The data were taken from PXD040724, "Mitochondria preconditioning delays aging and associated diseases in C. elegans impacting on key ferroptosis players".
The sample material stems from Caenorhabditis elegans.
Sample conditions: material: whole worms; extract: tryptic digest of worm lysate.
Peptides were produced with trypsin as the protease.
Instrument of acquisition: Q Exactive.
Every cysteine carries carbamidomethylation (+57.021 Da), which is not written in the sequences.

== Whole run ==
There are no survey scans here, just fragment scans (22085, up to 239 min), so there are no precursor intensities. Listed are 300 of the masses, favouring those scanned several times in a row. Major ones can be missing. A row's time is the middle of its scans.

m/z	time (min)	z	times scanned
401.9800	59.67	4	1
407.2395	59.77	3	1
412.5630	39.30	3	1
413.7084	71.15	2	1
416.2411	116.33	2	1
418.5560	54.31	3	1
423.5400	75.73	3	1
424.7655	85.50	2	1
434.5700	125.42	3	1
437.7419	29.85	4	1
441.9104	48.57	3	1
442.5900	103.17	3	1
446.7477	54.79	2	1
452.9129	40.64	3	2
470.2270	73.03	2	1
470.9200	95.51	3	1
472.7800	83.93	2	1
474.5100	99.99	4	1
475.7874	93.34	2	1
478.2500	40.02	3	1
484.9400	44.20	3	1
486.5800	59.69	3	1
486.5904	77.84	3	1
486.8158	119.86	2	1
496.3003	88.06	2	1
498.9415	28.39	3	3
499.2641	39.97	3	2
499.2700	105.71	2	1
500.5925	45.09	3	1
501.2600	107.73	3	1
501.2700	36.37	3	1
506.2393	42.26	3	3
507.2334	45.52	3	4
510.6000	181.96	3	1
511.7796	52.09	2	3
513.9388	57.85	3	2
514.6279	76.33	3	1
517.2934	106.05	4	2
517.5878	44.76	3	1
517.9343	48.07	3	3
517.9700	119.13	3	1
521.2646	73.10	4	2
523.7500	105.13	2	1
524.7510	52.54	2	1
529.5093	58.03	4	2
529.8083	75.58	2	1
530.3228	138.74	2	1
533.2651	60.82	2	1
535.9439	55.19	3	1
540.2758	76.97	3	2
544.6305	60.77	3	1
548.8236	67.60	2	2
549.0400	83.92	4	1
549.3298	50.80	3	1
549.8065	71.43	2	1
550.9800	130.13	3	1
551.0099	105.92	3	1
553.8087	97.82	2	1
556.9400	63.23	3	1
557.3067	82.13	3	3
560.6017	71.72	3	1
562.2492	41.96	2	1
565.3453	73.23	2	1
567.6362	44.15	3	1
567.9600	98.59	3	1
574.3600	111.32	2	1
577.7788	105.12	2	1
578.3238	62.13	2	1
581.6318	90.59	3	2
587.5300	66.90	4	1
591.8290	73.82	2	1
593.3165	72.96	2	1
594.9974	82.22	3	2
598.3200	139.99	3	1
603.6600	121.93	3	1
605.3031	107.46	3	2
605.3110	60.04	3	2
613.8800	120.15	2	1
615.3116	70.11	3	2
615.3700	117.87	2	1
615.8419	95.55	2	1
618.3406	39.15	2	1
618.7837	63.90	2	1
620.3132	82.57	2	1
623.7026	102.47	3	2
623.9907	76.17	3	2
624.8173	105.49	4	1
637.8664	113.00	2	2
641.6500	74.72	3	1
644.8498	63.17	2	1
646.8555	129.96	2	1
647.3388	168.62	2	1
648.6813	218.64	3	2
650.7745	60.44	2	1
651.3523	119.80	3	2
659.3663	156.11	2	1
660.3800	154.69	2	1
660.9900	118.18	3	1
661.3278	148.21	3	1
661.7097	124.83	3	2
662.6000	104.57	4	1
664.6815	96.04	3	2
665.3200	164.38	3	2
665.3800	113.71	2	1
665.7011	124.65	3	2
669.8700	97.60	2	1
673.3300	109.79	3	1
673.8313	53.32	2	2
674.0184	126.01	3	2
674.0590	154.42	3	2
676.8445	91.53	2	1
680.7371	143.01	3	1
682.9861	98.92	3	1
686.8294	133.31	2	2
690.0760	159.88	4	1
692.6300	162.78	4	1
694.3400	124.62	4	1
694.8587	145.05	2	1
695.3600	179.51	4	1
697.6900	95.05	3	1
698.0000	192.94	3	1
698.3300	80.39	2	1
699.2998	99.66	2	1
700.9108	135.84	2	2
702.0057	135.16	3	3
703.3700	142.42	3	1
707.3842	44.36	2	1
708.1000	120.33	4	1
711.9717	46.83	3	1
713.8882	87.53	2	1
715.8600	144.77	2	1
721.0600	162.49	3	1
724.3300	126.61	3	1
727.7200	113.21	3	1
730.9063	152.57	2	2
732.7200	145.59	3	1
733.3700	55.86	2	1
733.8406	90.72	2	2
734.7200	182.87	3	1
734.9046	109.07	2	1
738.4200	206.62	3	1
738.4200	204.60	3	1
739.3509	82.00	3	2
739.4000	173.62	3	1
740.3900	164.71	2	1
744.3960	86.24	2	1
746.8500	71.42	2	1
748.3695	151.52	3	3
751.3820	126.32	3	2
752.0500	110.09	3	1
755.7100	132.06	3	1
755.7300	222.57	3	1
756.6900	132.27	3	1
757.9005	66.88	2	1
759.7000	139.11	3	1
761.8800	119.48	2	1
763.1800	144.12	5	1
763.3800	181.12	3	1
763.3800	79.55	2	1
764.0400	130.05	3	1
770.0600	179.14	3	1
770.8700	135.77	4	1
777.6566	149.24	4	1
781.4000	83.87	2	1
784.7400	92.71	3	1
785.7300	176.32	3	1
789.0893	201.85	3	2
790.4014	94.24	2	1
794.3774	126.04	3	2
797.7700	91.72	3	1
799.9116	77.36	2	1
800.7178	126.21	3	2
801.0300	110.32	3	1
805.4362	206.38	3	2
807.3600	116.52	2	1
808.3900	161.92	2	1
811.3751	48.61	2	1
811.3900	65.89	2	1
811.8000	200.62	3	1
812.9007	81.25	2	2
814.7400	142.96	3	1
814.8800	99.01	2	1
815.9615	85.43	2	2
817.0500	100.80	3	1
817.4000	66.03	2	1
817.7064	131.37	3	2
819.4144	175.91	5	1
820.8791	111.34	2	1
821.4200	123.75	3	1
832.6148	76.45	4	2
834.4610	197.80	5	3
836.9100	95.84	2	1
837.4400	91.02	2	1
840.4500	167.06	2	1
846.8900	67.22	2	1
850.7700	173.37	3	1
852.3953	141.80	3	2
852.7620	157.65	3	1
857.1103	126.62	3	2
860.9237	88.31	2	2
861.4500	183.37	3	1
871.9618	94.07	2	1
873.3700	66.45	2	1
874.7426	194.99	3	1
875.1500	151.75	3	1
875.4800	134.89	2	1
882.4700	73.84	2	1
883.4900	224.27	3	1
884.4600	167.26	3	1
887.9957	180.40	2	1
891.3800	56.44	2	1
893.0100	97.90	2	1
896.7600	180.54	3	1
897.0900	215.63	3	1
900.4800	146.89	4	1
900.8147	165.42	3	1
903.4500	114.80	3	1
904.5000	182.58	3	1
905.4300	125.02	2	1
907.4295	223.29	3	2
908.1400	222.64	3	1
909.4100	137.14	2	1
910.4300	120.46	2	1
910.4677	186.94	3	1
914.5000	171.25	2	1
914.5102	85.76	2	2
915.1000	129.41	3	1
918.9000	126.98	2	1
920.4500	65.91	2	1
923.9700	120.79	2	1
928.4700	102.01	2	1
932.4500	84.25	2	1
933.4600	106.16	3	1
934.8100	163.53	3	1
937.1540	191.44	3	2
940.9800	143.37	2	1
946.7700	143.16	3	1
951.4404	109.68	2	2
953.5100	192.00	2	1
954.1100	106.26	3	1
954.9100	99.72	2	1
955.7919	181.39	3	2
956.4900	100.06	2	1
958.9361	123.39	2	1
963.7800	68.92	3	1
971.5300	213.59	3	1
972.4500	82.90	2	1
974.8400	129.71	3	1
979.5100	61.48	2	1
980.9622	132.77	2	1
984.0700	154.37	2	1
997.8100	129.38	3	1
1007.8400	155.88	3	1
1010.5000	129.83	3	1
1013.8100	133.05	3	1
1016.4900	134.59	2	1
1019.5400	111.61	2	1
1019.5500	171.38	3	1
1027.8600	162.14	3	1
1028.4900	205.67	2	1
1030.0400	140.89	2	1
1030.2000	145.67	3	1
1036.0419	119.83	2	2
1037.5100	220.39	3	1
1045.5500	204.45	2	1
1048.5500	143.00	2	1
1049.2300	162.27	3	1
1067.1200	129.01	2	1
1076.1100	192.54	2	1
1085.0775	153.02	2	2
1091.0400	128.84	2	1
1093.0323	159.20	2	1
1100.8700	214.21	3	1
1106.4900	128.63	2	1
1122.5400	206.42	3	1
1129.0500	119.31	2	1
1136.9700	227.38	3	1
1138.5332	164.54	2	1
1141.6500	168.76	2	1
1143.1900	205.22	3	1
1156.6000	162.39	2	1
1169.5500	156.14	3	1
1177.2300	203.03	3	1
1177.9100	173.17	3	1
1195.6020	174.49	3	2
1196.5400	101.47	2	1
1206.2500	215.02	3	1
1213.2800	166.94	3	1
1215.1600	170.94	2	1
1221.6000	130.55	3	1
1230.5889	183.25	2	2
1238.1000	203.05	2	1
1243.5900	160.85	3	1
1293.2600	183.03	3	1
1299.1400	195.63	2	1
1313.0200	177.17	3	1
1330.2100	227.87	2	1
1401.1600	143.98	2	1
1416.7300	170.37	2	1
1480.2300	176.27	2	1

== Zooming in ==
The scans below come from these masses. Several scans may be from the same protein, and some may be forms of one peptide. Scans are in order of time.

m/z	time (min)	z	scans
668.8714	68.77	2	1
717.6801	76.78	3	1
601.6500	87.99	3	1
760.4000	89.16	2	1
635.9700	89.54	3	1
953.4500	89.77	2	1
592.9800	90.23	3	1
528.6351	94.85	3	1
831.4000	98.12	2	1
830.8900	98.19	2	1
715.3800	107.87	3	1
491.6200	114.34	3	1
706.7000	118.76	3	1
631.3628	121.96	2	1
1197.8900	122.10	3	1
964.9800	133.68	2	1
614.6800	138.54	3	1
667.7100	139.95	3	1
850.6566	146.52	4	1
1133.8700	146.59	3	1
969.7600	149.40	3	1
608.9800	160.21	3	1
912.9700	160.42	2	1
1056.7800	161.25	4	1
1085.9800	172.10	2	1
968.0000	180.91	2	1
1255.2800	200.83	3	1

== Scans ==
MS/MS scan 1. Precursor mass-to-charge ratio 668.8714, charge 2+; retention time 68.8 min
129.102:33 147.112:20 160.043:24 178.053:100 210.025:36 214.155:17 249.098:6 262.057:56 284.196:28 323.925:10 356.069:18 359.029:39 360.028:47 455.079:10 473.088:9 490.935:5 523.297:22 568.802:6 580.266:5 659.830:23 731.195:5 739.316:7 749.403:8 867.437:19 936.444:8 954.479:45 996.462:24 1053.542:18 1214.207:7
Ranked matches:
1. LGIVSGTWPAHAK - high
From: Cubilin (clec-41, P90732)
Ions assigned: 129.102 is y1-H2O | 147.112 is y1 | 284.196 is b3 | 523.297 is y5 | 867.437 is y8 | 954.479 is y9 | 1053.542 is y10

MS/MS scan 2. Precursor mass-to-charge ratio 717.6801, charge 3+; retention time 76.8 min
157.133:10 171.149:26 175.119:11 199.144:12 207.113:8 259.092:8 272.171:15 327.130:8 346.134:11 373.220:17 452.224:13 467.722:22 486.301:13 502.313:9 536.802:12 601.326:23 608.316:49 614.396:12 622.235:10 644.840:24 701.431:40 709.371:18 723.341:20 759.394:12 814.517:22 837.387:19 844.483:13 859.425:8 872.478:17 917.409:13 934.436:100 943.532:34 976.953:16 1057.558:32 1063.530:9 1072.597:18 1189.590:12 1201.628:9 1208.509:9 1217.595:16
Ranked matches:
1. VVFRPCIANCPNDGVNYR - very high
From: Cubilin (clec-41, P90732)
Ions assigned: 171.149 is a2 | 175.119 is y1 | 199.144 is b2 | 327.130 is internal-PND | 452.224 is y3 | 467.722 is y8 2+ | 502.313 is b4 | 608.316 is y5 | 723.341 is y6 | 759.394 is b6 | 837.387 is y7 | 844.483 is a7 | 872.478 is b7 | 917.409 is y8-NH3 | 934.436 is y8 | 976.953 is y16 2+ | 1057.558 is b9 | 1189.590 is a10 | 1208.509 is y10 | 1217.595 is b10

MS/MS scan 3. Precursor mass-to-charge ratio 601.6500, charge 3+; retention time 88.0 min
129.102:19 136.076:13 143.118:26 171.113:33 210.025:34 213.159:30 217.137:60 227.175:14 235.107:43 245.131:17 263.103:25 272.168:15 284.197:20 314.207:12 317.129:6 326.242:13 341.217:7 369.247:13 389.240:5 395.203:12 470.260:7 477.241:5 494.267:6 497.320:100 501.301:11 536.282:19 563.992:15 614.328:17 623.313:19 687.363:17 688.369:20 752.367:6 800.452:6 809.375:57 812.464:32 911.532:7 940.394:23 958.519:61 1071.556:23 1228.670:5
Ranked matches:
1. VAEQFGVCVSLDPKPR as its M+1 isotope - high
From: glutamine synthetase (gln-6, O02225)
Ions assigned: 143.118 is a2 | 171.113 is b2 | 272.168 is y2 | 317.129 is internal-GVC | 497.320 is y4 | 536.282 is y9 2+ | 614.328 is y11 2+ | 812.464 is y7 | 911.532 is y8 | 1071.556 is y9

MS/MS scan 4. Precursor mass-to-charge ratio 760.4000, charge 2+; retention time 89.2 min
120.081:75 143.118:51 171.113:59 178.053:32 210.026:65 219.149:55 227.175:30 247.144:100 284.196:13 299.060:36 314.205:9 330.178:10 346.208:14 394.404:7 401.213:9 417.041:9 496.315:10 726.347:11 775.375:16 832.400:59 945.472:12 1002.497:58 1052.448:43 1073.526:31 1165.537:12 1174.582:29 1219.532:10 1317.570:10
Ranked matches:
1. VFVTAGLGGMSGAQPK - high
From: Probable urocanate hydratase (Y51H4A.7, Q9NAE2)
Ions assigned: 120.081 is immonium F | 143.118 is internal-GL-CO | 171.113 is internal-GL | 219.149 is a2 | 247.144 is b2 | 346.208 is b3 | 775.375 is y8 | 832.400 is y9 | 945.472 is y10 | 1002.497 is y11 | 1073.526 is y12 | 1174.582 is y13

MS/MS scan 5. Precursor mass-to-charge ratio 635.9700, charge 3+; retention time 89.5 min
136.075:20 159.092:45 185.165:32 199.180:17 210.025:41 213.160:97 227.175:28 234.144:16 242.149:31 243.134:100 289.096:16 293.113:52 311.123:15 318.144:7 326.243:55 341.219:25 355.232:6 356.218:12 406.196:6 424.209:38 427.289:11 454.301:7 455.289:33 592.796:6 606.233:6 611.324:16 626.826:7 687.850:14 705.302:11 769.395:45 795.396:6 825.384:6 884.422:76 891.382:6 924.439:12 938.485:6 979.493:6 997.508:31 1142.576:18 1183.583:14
Ranked matches:
1. CQATYVWIDGTGEHLR - high
From: glutamine synthetase (gln-6, O02225)
Ions assigned: 136.075 is immonium Y | 159.092 is immonium W | 289.096 is b2 | 606.233 is b5-H2O | 611.324 is y5 | 705.302 is b6-H2O | 769.395 is y7 | 884.422 is y8 | 891.382 is b7-H2O | 979.493 is y9-H2O | 997.508 is y9 | 1183.583 is y10

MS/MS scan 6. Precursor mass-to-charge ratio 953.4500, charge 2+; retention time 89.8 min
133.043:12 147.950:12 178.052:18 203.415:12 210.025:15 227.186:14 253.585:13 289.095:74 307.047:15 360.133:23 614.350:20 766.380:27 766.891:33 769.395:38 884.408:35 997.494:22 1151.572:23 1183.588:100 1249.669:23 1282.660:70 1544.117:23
The same neutral mass as scan 5, in a different charge state and at about the same time. The peaks in common include that scan's b2, y7, y8, y9 and y10.
Ranked matches:
1. CQATYVWIDGTGEHLR - high
From: glutamine synthetase (gln-6, O02225)
Ions assigned: 133.043 is a1 | 289.095 is b2 | 360.133 is b3 | 769.395 is y7 | 884.408 is y8 | 997.494 is y9 | 1183.588 is y10 | 1282.660 is y11

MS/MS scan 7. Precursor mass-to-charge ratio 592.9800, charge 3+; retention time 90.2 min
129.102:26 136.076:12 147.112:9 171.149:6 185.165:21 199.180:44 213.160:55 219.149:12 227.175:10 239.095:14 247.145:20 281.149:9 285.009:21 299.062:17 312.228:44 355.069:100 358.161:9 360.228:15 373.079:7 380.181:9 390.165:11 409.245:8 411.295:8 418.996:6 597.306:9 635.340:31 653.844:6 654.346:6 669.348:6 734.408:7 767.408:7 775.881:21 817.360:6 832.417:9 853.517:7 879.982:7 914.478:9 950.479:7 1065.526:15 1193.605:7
Ranked matches:
1. IIDELKDTDVPEYVK - very high
From: Probable urocanate hydratase (Y51H4A.7, Q9NAE2)
Ions assigned: 129.102 is y1-H2O | 136.076 is immonium Y | 147.112 is y1 | 199.180 is a2 | 227.175 is b2 | 358.161 is internal-IDE | 390.165 is internal-PEY | 409.245 is y3 | 597.306 is y10 2+ | 635.340 is y5 | 653.844 is y11 2+ | 654.346 is y11 2+ 13C | 734.408 is y6 | 775.881 is y13 2+ | 832.417 is y14 2+ | 950.479 is y8 | 1193.605 is y10

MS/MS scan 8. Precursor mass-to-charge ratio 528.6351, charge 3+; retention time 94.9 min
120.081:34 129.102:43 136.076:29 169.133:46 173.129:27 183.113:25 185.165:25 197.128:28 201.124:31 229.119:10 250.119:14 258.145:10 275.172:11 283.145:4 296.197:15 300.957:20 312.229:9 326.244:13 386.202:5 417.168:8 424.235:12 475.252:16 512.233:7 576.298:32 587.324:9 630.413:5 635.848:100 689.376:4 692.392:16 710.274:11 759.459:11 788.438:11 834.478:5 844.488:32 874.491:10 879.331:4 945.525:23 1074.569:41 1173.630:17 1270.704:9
Ranked matches:
1. VTLPVEADEELLKK - very high
From: Probable urocanate hydratase (Y51H4A.7, Q9NAE2)
Ions assigned: 129.102 is y1-H2O | 169.133 is internal-PV-CO | 173.129 is a2 | 183.113 is b2-H2O | 197.128 is internal-PV | 201.124 is b2 | 229.119 is internal-VE | 296.197 is b3-H2O | 424.235 is y11 3+ | 512.233 is internal-PVEAD | 587.324 is y10 2+ | 630.413 is y5 | 635.848 is y11 2+ | 692.392 is y12 2+ | 759.459 is y6 | 874.491 is y7 | 945.525 is y8 | 1074.569 is y9 | 1173.630 is y10 | 1270.704 is y11

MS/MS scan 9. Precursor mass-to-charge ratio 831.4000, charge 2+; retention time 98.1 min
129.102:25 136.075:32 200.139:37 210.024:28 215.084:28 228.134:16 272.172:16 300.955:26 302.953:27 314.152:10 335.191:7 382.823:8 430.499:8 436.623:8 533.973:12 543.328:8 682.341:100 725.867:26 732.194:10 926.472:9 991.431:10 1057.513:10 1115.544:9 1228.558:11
Ranked matches:
1. MTVTNGMMIPSYSTK as its M+1 isotope - high
From: Probable urocanate hydratase (Y51H4A.7, Q9NAE2)
Ions assigned: 129.102 is y1-H2O | 136.075 is immonium Y | 215.084 is b2-H2O | 314.152 is b3-H2O | 335.191 is y3 | 682.341 is y6 | 926.472 is y8 | 1057.513 is y9 | 1228.558 is y11

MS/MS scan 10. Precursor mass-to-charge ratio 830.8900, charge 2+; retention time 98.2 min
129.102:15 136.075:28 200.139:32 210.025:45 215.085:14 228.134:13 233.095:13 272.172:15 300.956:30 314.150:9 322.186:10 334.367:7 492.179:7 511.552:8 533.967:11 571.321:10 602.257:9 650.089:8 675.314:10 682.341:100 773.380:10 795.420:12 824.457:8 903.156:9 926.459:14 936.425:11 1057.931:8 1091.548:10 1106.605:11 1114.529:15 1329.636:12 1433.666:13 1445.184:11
Ranked matches:
1. MTVTNGMMIPSYSTK - high
From: Probable urocanate hydratase (Y51H4A.7, Q9NAE2)
Ions assigned: 129.102 is y1-H2O | 136.075 is immonium Y | 215.085 is b2-H2O | 233.095 is b2 | 314.150 is b3-H2O | 682.341 is y6 | 795.420 is y7 | 926.459 is y8 | 1114.529 is y10 | 1329.636 is y12

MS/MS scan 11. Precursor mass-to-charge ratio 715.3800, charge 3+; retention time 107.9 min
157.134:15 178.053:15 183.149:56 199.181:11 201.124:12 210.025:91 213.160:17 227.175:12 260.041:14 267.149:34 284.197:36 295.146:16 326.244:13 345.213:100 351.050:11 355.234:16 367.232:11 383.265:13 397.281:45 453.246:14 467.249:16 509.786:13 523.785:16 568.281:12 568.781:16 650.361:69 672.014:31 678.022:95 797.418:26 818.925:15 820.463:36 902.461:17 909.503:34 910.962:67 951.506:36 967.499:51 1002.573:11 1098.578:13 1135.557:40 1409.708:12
Ranked matches:
1. LPLGQATIDHFMGLPAHPTK - high
From: glutamine synthetase (gln-6, O02225)
Ions assigned: 183.149 is a2 | 345.213 is y3 | 467.249 is y9-H2O 2+ | 523.785 is b10 2+ | 650.361 is y6 | 820.463 is y8 | 909.503 is b9 | 910.962 is y17 2+ | 951.506 is y9 | 967.499 is y18 2+ | 1098.578 is y10

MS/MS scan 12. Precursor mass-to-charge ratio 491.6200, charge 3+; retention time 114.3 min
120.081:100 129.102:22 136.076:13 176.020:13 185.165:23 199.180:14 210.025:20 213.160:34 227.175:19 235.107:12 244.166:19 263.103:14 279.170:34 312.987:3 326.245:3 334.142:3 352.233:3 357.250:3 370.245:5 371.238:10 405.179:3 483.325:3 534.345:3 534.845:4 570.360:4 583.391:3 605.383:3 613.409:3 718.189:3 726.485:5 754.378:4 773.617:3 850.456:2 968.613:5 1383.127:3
Ranked matches:
1. FDAAVEIIQKLPK as its M+1 isotope - very high
From: Acyl-CoA-binding protein homolog 3 (acbp-3, Q20507)
Ions assigned: 120.081 is immonium F | 129.102 is y1-H2O | 199.180 is internal-II-CO | 227.175 is internal-II | 235.107 is a2 | 244.166 is y2 | 263.103 is b2 | 334.142 is b3 | 357.250 is y3 | 370.245 is internal-IQK | 405.179 is b4 | 534.345 is y9 2+ | 534.845 is y9 2+ 13C | 605.383 is y11 2+ | 613.409 is y5 | 726.485 is y6 | 968.613 is y8

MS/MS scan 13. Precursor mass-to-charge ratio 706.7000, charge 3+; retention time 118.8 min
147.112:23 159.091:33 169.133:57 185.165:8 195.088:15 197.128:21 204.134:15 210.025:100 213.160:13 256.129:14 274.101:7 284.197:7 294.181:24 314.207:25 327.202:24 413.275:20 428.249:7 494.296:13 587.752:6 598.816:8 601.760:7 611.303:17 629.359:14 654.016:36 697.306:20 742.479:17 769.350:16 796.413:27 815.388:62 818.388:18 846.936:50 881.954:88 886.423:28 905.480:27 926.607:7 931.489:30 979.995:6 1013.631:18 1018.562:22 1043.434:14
Ranked matches:
1. TGPVATSNDQKLTFYSLFK as its M+1 isotope - high
From: Acyl-CoA-binding protein homolog 3 (acbp-3, Q20507)
Ions assigned: 147.112 is y1 | 204.134 is y3 2+ | 256.129 is b3 | 294.181 is y2 | 494.296 is y4 | 881.954 is y15 2+ | 905.480 is y7 | 931.489 is y16 2+ | 1018.562 is y8

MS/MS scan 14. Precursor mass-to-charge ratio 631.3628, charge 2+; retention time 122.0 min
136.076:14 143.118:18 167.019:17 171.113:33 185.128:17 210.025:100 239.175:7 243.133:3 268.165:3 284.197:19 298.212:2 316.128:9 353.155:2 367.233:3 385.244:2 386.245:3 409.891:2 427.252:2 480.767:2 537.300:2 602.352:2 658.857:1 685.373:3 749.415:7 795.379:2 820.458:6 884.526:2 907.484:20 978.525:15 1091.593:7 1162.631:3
Ranked matches:
1. VALASAFNELVK - very high
From: Probable urocanate hydratase (Y51H4A.7, Q9NAE2)
Ions assigned: 143.118 is a2 | 171.113 is b2 | 185.128 is internal-AL | 243.133 is internal-EL | 284.197 is b3 | 480.767 is y9-H2O 2+ | 537.300 is y10-H2O 2+ | 602.352 is y5 | 749.415 is y6 | 820.458 is y7 | 907.484 is y8 | 978.525 is y9 | 1091.593 is y10 | 1162.631 is y11

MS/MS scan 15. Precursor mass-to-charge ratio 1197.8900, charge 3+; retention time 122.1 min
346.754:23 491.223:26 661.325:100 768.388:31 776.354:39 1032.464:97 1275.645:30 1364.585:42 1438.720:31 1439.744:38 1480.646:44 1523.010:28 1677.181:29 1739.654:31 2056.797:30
Ranked matches:
1. TINTKPQYLSEYPIWNYDGSSTGQADGLNSDR as its M+1 isotope - low
2. TINTKPQYLSEYPIWN[+0.9840]YDGSSTGQADGLNSDR - low
The 1 Da shift has two readings: isotope or deamidation.
From: glutamine synthetase (gln-6, O02225)
Ions assigned, assuming the first: 491.223 is y4 | 661.325 is y6 | 768.388 is b13 2+ | 776.354 is y7 | 1032.464 is y10 | 1275.645 is b11 | 1364.585 is y14 | 1438.720 is b12

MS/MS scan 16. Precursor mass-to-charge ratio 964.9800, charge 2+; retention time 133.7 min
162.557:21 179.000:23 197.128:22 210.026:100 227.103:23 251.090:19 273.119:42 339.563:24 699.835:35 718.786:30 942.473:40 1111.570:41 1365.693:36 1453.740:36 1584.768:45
Ranked matches:
1. FPVMNLDSQASISIYSR as its M+1 isotope - low
From: Cubilin (clec-41, P90732), if the peptide is right
Ions assigned: 1111.570 is y10 | 1453.740 is y13 | 1584.768 is y14

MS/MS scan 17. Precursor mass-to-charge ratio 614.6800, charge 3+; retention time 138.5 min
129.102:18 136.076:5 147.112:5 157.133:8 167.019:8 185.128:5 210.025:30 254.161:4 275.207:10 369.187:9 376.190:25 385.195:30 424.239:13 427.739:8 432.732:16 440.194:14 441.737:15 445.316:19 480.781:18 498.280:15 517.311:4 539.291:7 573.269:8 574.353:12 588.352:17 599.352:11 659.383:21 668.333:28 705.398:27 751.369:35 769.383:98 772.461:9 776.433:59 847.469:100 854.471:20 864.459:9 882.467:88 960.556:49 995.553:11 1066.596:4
Ranked matches:
1. RPDGLETIIAAMEGLKK - very high
From: glutamine synthetase (gln-6, O02225)
Ions assigned: 129.102 is y1-H2O | 147.112 is y1 | 157.133 is internal-IA-CO | 185.128 is internal-IA | 254.161 is b2 | 275.207 is y2 | 369.187 is b3 | 376.190 is b7-H2O 2+ | 385.195 is b7 2+ | 424.239 is y8 2+ | 432.732 is b8-H2O 2+ | 441.737 is b8 2+ | 445.316 is y4 | 480.781 is y9 2+ | 498.280 is b9 2+ | 539.291 is b5 | 574.353 is y5 | 668.333 is b6 | 705.398 is y6 | 751.369 is b7-H2O | 769.383 is b7 | 776.433 is y7 | 847.469 is y8 | 854.471 is a8 | 864.459 is b8-H2O | 882.467 is b8 | 960.556 is y9 | 995.553 is b9 | 1066.596 is b10

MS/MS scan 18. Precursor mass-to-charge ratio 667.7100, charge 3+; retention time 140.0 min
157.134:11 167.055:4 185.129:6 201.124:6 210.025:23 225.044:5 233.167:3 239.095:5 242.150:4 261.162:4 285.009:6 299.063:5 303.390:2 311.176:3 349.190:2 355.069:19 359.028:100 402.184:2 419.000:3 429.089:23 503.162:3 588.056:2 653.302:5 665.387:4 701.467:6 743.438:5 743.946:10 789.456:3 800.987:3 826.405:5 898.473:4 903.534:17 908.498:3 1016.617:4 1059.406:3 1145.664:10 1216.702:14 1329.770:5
Ranked matches:
1. IAGCIGVIAEISDTALLKR as its M+1 isotope - very high
From: Probable urocanate hydratase (Y51H4A.7, Q9NAE2)
Ions assigned: 157.134 is a2 | 185.129 is b2 | 242.150 is b3 | 402.184 is b4 | 665.387 is y12 2+ | 701.467 is y6 | 743.438 is y14 2+ | 743.946 is y14 2+ 13C | 903.534 is y8 | 908.498 is y17 2+ | 1016.617 is y9 | 1145.664 is y10 | 1216.702 is y11 | 1329.770 is y12

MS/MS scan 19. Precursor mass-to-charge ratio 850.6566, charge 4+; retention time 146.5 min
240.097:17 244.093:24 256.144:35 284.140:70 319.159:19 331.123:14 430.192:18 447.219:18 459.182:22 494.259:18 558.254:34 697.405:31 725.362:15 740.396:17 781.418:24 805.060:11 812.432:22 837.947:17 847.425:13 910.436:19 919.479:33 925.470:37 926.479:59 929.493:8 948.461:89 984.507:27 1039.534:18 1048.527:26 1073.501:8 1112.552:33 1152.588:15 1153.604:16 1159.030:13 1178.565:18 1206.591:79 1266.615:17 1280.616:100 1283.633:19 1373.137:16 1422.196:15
Ranked matches:
1. VSDQQPWFGMEQEYLIVDRDEHPLGWPK - high
From: glutamine synthetase (gln-6, O02225)
Ions assigned: 331.123 is internal-SDQ | 430.192 is b4 | 459.182 is internal-SDQQ | 558.254 is b5 | 697.405 is y6 | 781.418 is y13 2+ | 837.947 is y14 2+ | 919.479 is y15 2+ | 1039.534 is y17-NH3 2+ | 1112.552 is y18 2+ | 1206.591 is y20 2+ | 1373.137 is y22 2+

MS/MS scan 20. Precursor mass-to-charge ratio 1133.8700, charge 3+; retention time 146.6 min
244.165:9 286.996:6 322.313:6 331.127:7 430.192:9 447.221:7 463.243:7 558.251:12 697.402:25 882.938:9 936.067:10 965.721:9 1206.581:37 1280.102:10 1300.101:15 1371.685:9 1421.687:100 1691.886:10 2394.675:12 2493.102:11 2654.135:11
Same neutral mass as scan 19, at another charge and at about the same time. Recurring here: scan 19's b4, b5, y6 and y20 2+.
Ranked matches:
1. VSDQQPWFGMEQEYLIVDRDEHPLGWPK - low
From: glutamine synthetase (gln-6, O02225), if the peptide is right
Ions assigned: 244.165 is y2 | 331.127 is internal-SDQ | 430.192 is b4 | 558.251 is b5 | 697.402 is y6 | 1206.581 is y20 2+ | 1421.687 is y23 2+

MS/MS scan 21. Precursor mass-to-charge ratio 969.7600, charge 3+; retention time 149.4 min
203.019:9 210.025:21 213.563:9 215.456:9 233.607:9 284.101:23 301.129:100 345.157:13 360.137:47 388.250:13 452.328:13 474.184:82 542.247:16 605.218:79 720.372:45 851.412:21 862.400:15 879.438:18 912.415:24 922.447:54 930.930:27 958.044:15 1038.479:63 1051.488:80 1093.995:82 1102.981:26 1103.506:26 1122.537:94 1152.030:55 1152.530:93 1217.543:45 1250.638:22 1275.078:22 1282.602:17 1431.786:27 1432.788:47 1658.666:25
Ranked matches:
1. [+42.0106]-MWNMVQTDHDDLEKAEAMNSMAGLK - high
From: UPF0462 protein C4orf33 homolog (C33A12.3, Q18357)
Ions assigned: 301.129 is internal-WN | 345.157 is internal-NMV | 360.137 is b2 | 388.250 is y4 | 474.184 is b3 | 605.218 is b4 | 720.372 is y7 | 851.412 is y8 | 922.447 is y9 | 1038.479 is y19 2+ | 1051.488 is y10 | 1093.995 is y20-NH3 2+ | 1122.537 is y11 | 1152.030 is y21 2+ | 1152.530 is y21 2+ 13C | 1217.543 is y22 2+ | 1250.638 is y12

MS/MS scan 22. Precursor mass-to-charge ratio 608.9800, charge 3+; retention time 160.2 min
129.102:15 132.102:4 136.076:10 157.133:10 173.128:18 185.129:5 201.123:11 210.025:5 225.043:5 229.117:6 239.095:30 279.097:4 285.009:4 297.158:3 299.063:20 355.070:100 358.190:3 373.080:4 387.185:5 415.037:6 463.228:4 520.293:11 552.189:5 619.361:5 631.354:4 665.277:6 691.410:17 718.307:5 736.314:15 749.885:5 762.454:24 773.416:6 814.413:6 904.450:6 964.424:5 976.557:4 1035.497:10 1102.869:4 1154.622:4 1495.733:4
Ranked matches:
1. LASDYDALDVANKIGFI - high
From: Large ribosomal subunit protein uL23B (rpl-23A.2, Q20647)
Ions assigned: 132.102 is y1 | 136.076 is immonium Y | 157.133 is a2 | 185.129 is b2 | 387.185 is b4 | 665.277 is b6 | 691.410 is y6 | 718.307 is b7-H2O | 736.314 is b7 | 762.454 is y7 | 964.424 is b9 | 976.557 is y9

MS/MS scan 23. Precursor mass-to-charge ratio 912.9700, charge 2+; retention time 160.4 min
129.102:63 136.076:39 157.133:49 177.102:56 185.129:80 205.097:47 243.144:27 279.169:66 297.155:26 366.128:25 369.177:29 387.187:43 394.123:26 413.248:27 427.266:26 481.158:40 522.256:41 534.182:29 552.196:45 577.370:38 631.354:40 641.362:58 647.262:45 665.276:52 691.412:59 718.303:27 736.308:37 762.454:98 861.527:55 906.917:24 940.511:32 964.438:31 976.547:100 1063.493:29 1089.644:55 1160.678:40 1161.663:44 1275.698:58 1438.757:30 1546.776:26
Same neutral mass as scan 22, in a different charge state and at about the same time. Shared peaks include that scan's b2, b4, b6, b7, b9, y6, y7 and y9.
Ranked matches:
1. LASDYDALDVANKIGFI - very high
From: Large ribosomal subunit protein uL23B (rpl-23A.2, Q20647)
Ions assigned: 136.076 is immonium Y | 157.133 is a2 | 177.102 is internal-GF-CO | 185.129 is b2 | 205.097 is internal-GF | 243.144 is internal-NK | 279.169 is y2 | 366.128 is internal-SDY | 369.177 is b4-H2O | 387.187 is b4 | 394.123 is internal-DYD | 413.248 is internal-VANK | 427.266 is internal-ANKI | 481.158 is internal-SDYD | 577.370 is y5 | 647.262 is b6-H2O | 665.276 is b6 | 691.412 is y6 | 718.303 is b7-H2O | 736.308 is b7 | 762.454 is y7 | 861.527 is y8 | 964.438 is b9 | 976.547 is y9 | 1063.493 is b10 | 1089.644 is y10 | 1160.678 is y11 | 1275.698 is y12 | 1438.757 is y13 | 1546.776 is b15

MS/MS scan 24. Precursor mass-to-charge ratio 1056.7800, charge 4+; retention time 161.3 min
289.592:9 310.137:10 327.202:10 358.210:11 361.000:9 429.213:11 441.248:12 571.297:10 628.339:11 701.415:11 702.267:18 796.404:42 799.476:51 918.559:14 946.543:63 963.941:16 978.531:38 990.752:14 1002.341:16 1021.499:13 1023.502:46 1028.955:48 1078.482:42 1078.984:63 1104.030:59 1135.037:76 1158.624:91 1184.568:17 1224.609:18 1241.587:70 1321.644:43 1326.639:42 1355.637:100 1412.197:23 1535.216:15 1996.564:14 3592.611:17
Ranked matches:
1. YLRPVAVFPDPFLGGLNVLVMCDTLDHEMKPTATNHR - high
From: glutamine synthetase (gln-6, O02225)
Ions assigned: 310.137 is internal-PDP | 327.202 is internal-LNV | 358.210 is internal-PFL | 571.297 is b10-NH3 2+ | 628.339 is b11 2+ | 796.404 is y7 | 799.476 is b7 | 946.543 is b8 | 978.531 is b18 2+ | 1028.955 is y17 2+ | 1078.482 is y18 2+ | 1078.984 is y18 2+ 13C | 1135.037 is y19 2+ | 1158.624 is b10 | 1184.568 is y10 | 1241.587 is y21 2+ | 1321.644 is y11 | 1326.639 is y23 2+

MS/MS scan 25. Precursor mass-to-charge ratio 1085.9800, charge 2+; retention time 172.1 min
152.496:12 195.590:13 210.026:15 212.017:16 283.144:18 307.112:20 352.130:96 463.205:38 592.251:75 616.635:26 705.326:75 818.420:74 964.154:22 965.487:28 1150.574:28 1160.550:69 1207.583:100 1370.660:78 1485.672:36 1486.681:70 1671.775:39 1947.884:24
Ranked matches:
1. GMYFWDYGNAFLLECQR as its M+1 isotope - very high
From: Probable urocanate hydratase (Y51H4A.7, Q9NAE2)
Ions assigned: 352.130 is b3 | 463.205 is y3 | 592.251 is y4 | 705.326 is y5 | 818.420 is y6 | 965.487 is y7 | 1150.574 is y9 | 1207.583 is y10 | 1370.660 is y11 | 1485.672 is y12 | 1486.681 is y12 13C | 1671.775 is y13

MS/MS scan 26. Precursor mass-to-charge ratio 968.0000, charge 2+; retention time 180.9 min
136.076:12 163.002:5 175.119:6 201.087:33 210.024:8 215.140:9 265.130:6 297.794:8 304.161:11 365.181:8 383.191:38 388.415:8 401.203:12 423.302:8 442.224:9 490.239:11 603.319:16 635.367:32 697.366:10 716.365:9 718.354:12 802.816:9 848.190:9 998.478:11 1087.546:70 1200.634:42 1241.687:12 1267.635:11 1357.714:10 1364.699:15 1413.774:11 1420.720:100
Ranked matches:
1. EAISIGYLGNVVDLWER as its M+1 isotope - very high
From: Probable urocanate hydratase (Y51H4A.7, Q9NAE2)
Ions assigned: 136.076 is immonium Y | 175.119 is y1 | 201.087 is b2 | 304.161 is y2 | 383.191 is b4-H2O | 401.203 is b4 | 490.239 is y3 | 603.319 is y4 | 716.365 is b7-H2O | 718.354 is y5 | 1087.546 is y9 | 1200.634 is y10 | 1420.720 is y12

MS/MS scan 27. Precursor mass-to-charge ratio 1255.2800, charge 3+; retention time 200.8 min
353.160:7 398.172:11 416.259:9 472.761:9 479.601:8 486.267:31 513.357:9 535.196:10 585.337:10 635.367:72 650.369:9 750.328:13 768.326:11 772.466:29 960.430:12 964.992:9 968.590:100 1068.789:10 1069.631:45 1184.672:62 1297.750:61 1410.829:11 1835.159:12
Ranked matches:
1. FYSPSWPYSYIGEQNPCNYILDTPVGSLVQIR - high
From: Cubilin (clec-41, P90732)
Ions assigned: 398.172 is b3 | 416.259 is y3 | 535.196 is internal-PCNY | 750.328 is b6-H2O | 768.326 is b6 | 772.466 is y7 | 968.590 is y9 | 1069.631 is y10 | 1184.672 is y11 | 1297.750 is y12 | 1410.829 is y13

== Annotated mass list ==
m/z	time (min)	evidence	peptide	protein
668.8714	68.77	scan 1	LGIVSGTWPAHAK	clec-41
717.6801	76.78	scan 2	VVFRPCIANCPNDGVNYR	clec-41
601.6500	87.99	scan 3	VAEQFGVCVSLDPKPR as its M+1 isotope	gln-6
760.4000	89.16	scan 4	VFVTAGLGGMSGAQPK	Y51H4A.7
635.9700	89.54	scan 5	CQATYVWIDGTGEHLR	gln-6
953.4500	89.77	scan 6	CQATYVWIDGTGEHLR	gln-6
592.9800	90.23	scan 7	IIDELKDTDVPEYVK	Y51H4A.7
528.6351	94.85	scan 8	VTLPVEADEELLKK	Y51H4A.7
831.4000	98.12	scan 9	MTVTNGMMIPSYSTK as its M+1 isotope	Y51H4A.7
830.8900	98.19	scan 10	MTVTNGMMIPSYSTK	Y51H4A.7
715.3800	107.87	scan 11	LPLGQATIDHFMGLPAHPTK	gln-6
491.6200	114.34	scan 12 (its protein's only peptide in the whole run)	FDAAVEIIQKLPK as its M+1 isotope	acbp-3 (rests on one peptide)
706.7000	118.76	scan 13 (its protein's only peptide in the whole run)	TGPVATSNDQKLTFYSLFK as its M+1 isotope	acbp-3 (rests on one peptide)
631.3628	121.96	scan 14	VALASAFNELVK	Y51H4A.7
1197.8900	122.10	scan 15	TINTKPQYLSEYPIWNYDGSSTGQADGLNSDR as its M+1 isotope (uncertain)	gln-6
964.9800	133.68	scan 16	FPVMNLDSQASISIYSR as its M+1 isotope (uncertain)	clec-41, if the peptide is right
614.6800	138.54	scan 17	RPDGLETIIAAMEGLKK	gln-6
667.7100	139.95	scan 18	IAGCIGVIAEISDTALLKR as its M+1 isotope	Y51H4A.7
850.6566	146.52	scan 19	VSDQQPWFGMEQEYLIVDRDEHPLGWPK	gln-6
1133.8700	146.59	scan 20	VSDQQPWFGMEQEYLIVDRDEHPLGWPK (uncertain)	gln-6, if the peptide is right
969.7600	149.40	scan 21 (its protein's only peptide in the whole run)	[+42.0106]-MWNMVQTDHDDLEKAEAMNSMAGLK	C33A12.3 (rests on one peptide)
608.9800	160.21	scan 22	LASDYDALDVANKIGFI	rpl-23A.2
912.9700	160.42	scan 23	LASDYDALDVANKIGFI	rpl-23A.2
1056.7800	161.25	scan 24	YLRPVAVFPDPFLGGLNVLVMCDTLDHEMKPTATNHR	gln-6
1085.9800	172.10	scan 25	GMYFWDYGNAFLLECQR as its M+1 isotope	Y51H4A.7
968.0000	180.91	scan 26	EAISIGYLGNVVDLWER as its M+1 isotope	Y51H4A.7
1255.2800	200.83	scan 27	FYSPSWPYSYIGEQNPCNYILDTPVGSLVQIR	clec-41

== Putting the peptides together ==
- Scans 1, 2 and 27: 3 peptides of Cubilin (clec-41, P90732). These scans cover residues 313-344, 390-407 and 502-514 of its 545 residues. Scan 16 may belong here too.
- Scans 3, 5, 6, 11, 15, 17, 19 and 24: 7 peptides of glutamine synthetase (gln-6, O02225). These scans cover residues 10-45, 50-118, 128-155, 232-247 and 269-285 of its 368 residues. Scan 20 may belong here too.
- Scans 4, 7, 8, 9, 10, 14, 18, 25 and 26: 8 peptides of Probable urocanate hydratase (Y51H4A.7, Q9NAE2). These scans cover residues 174-188, 242-257, 261-279, 307-323, 392-408, 467-481, 516-527 and 654-667 of its 670 residues.
- Scans 12 and 13: 2 peptides of Acyl-CoA-binding protein homolog 3 (acbp-3, Q20507). These scans cover residues 7-38 of its 116 residues.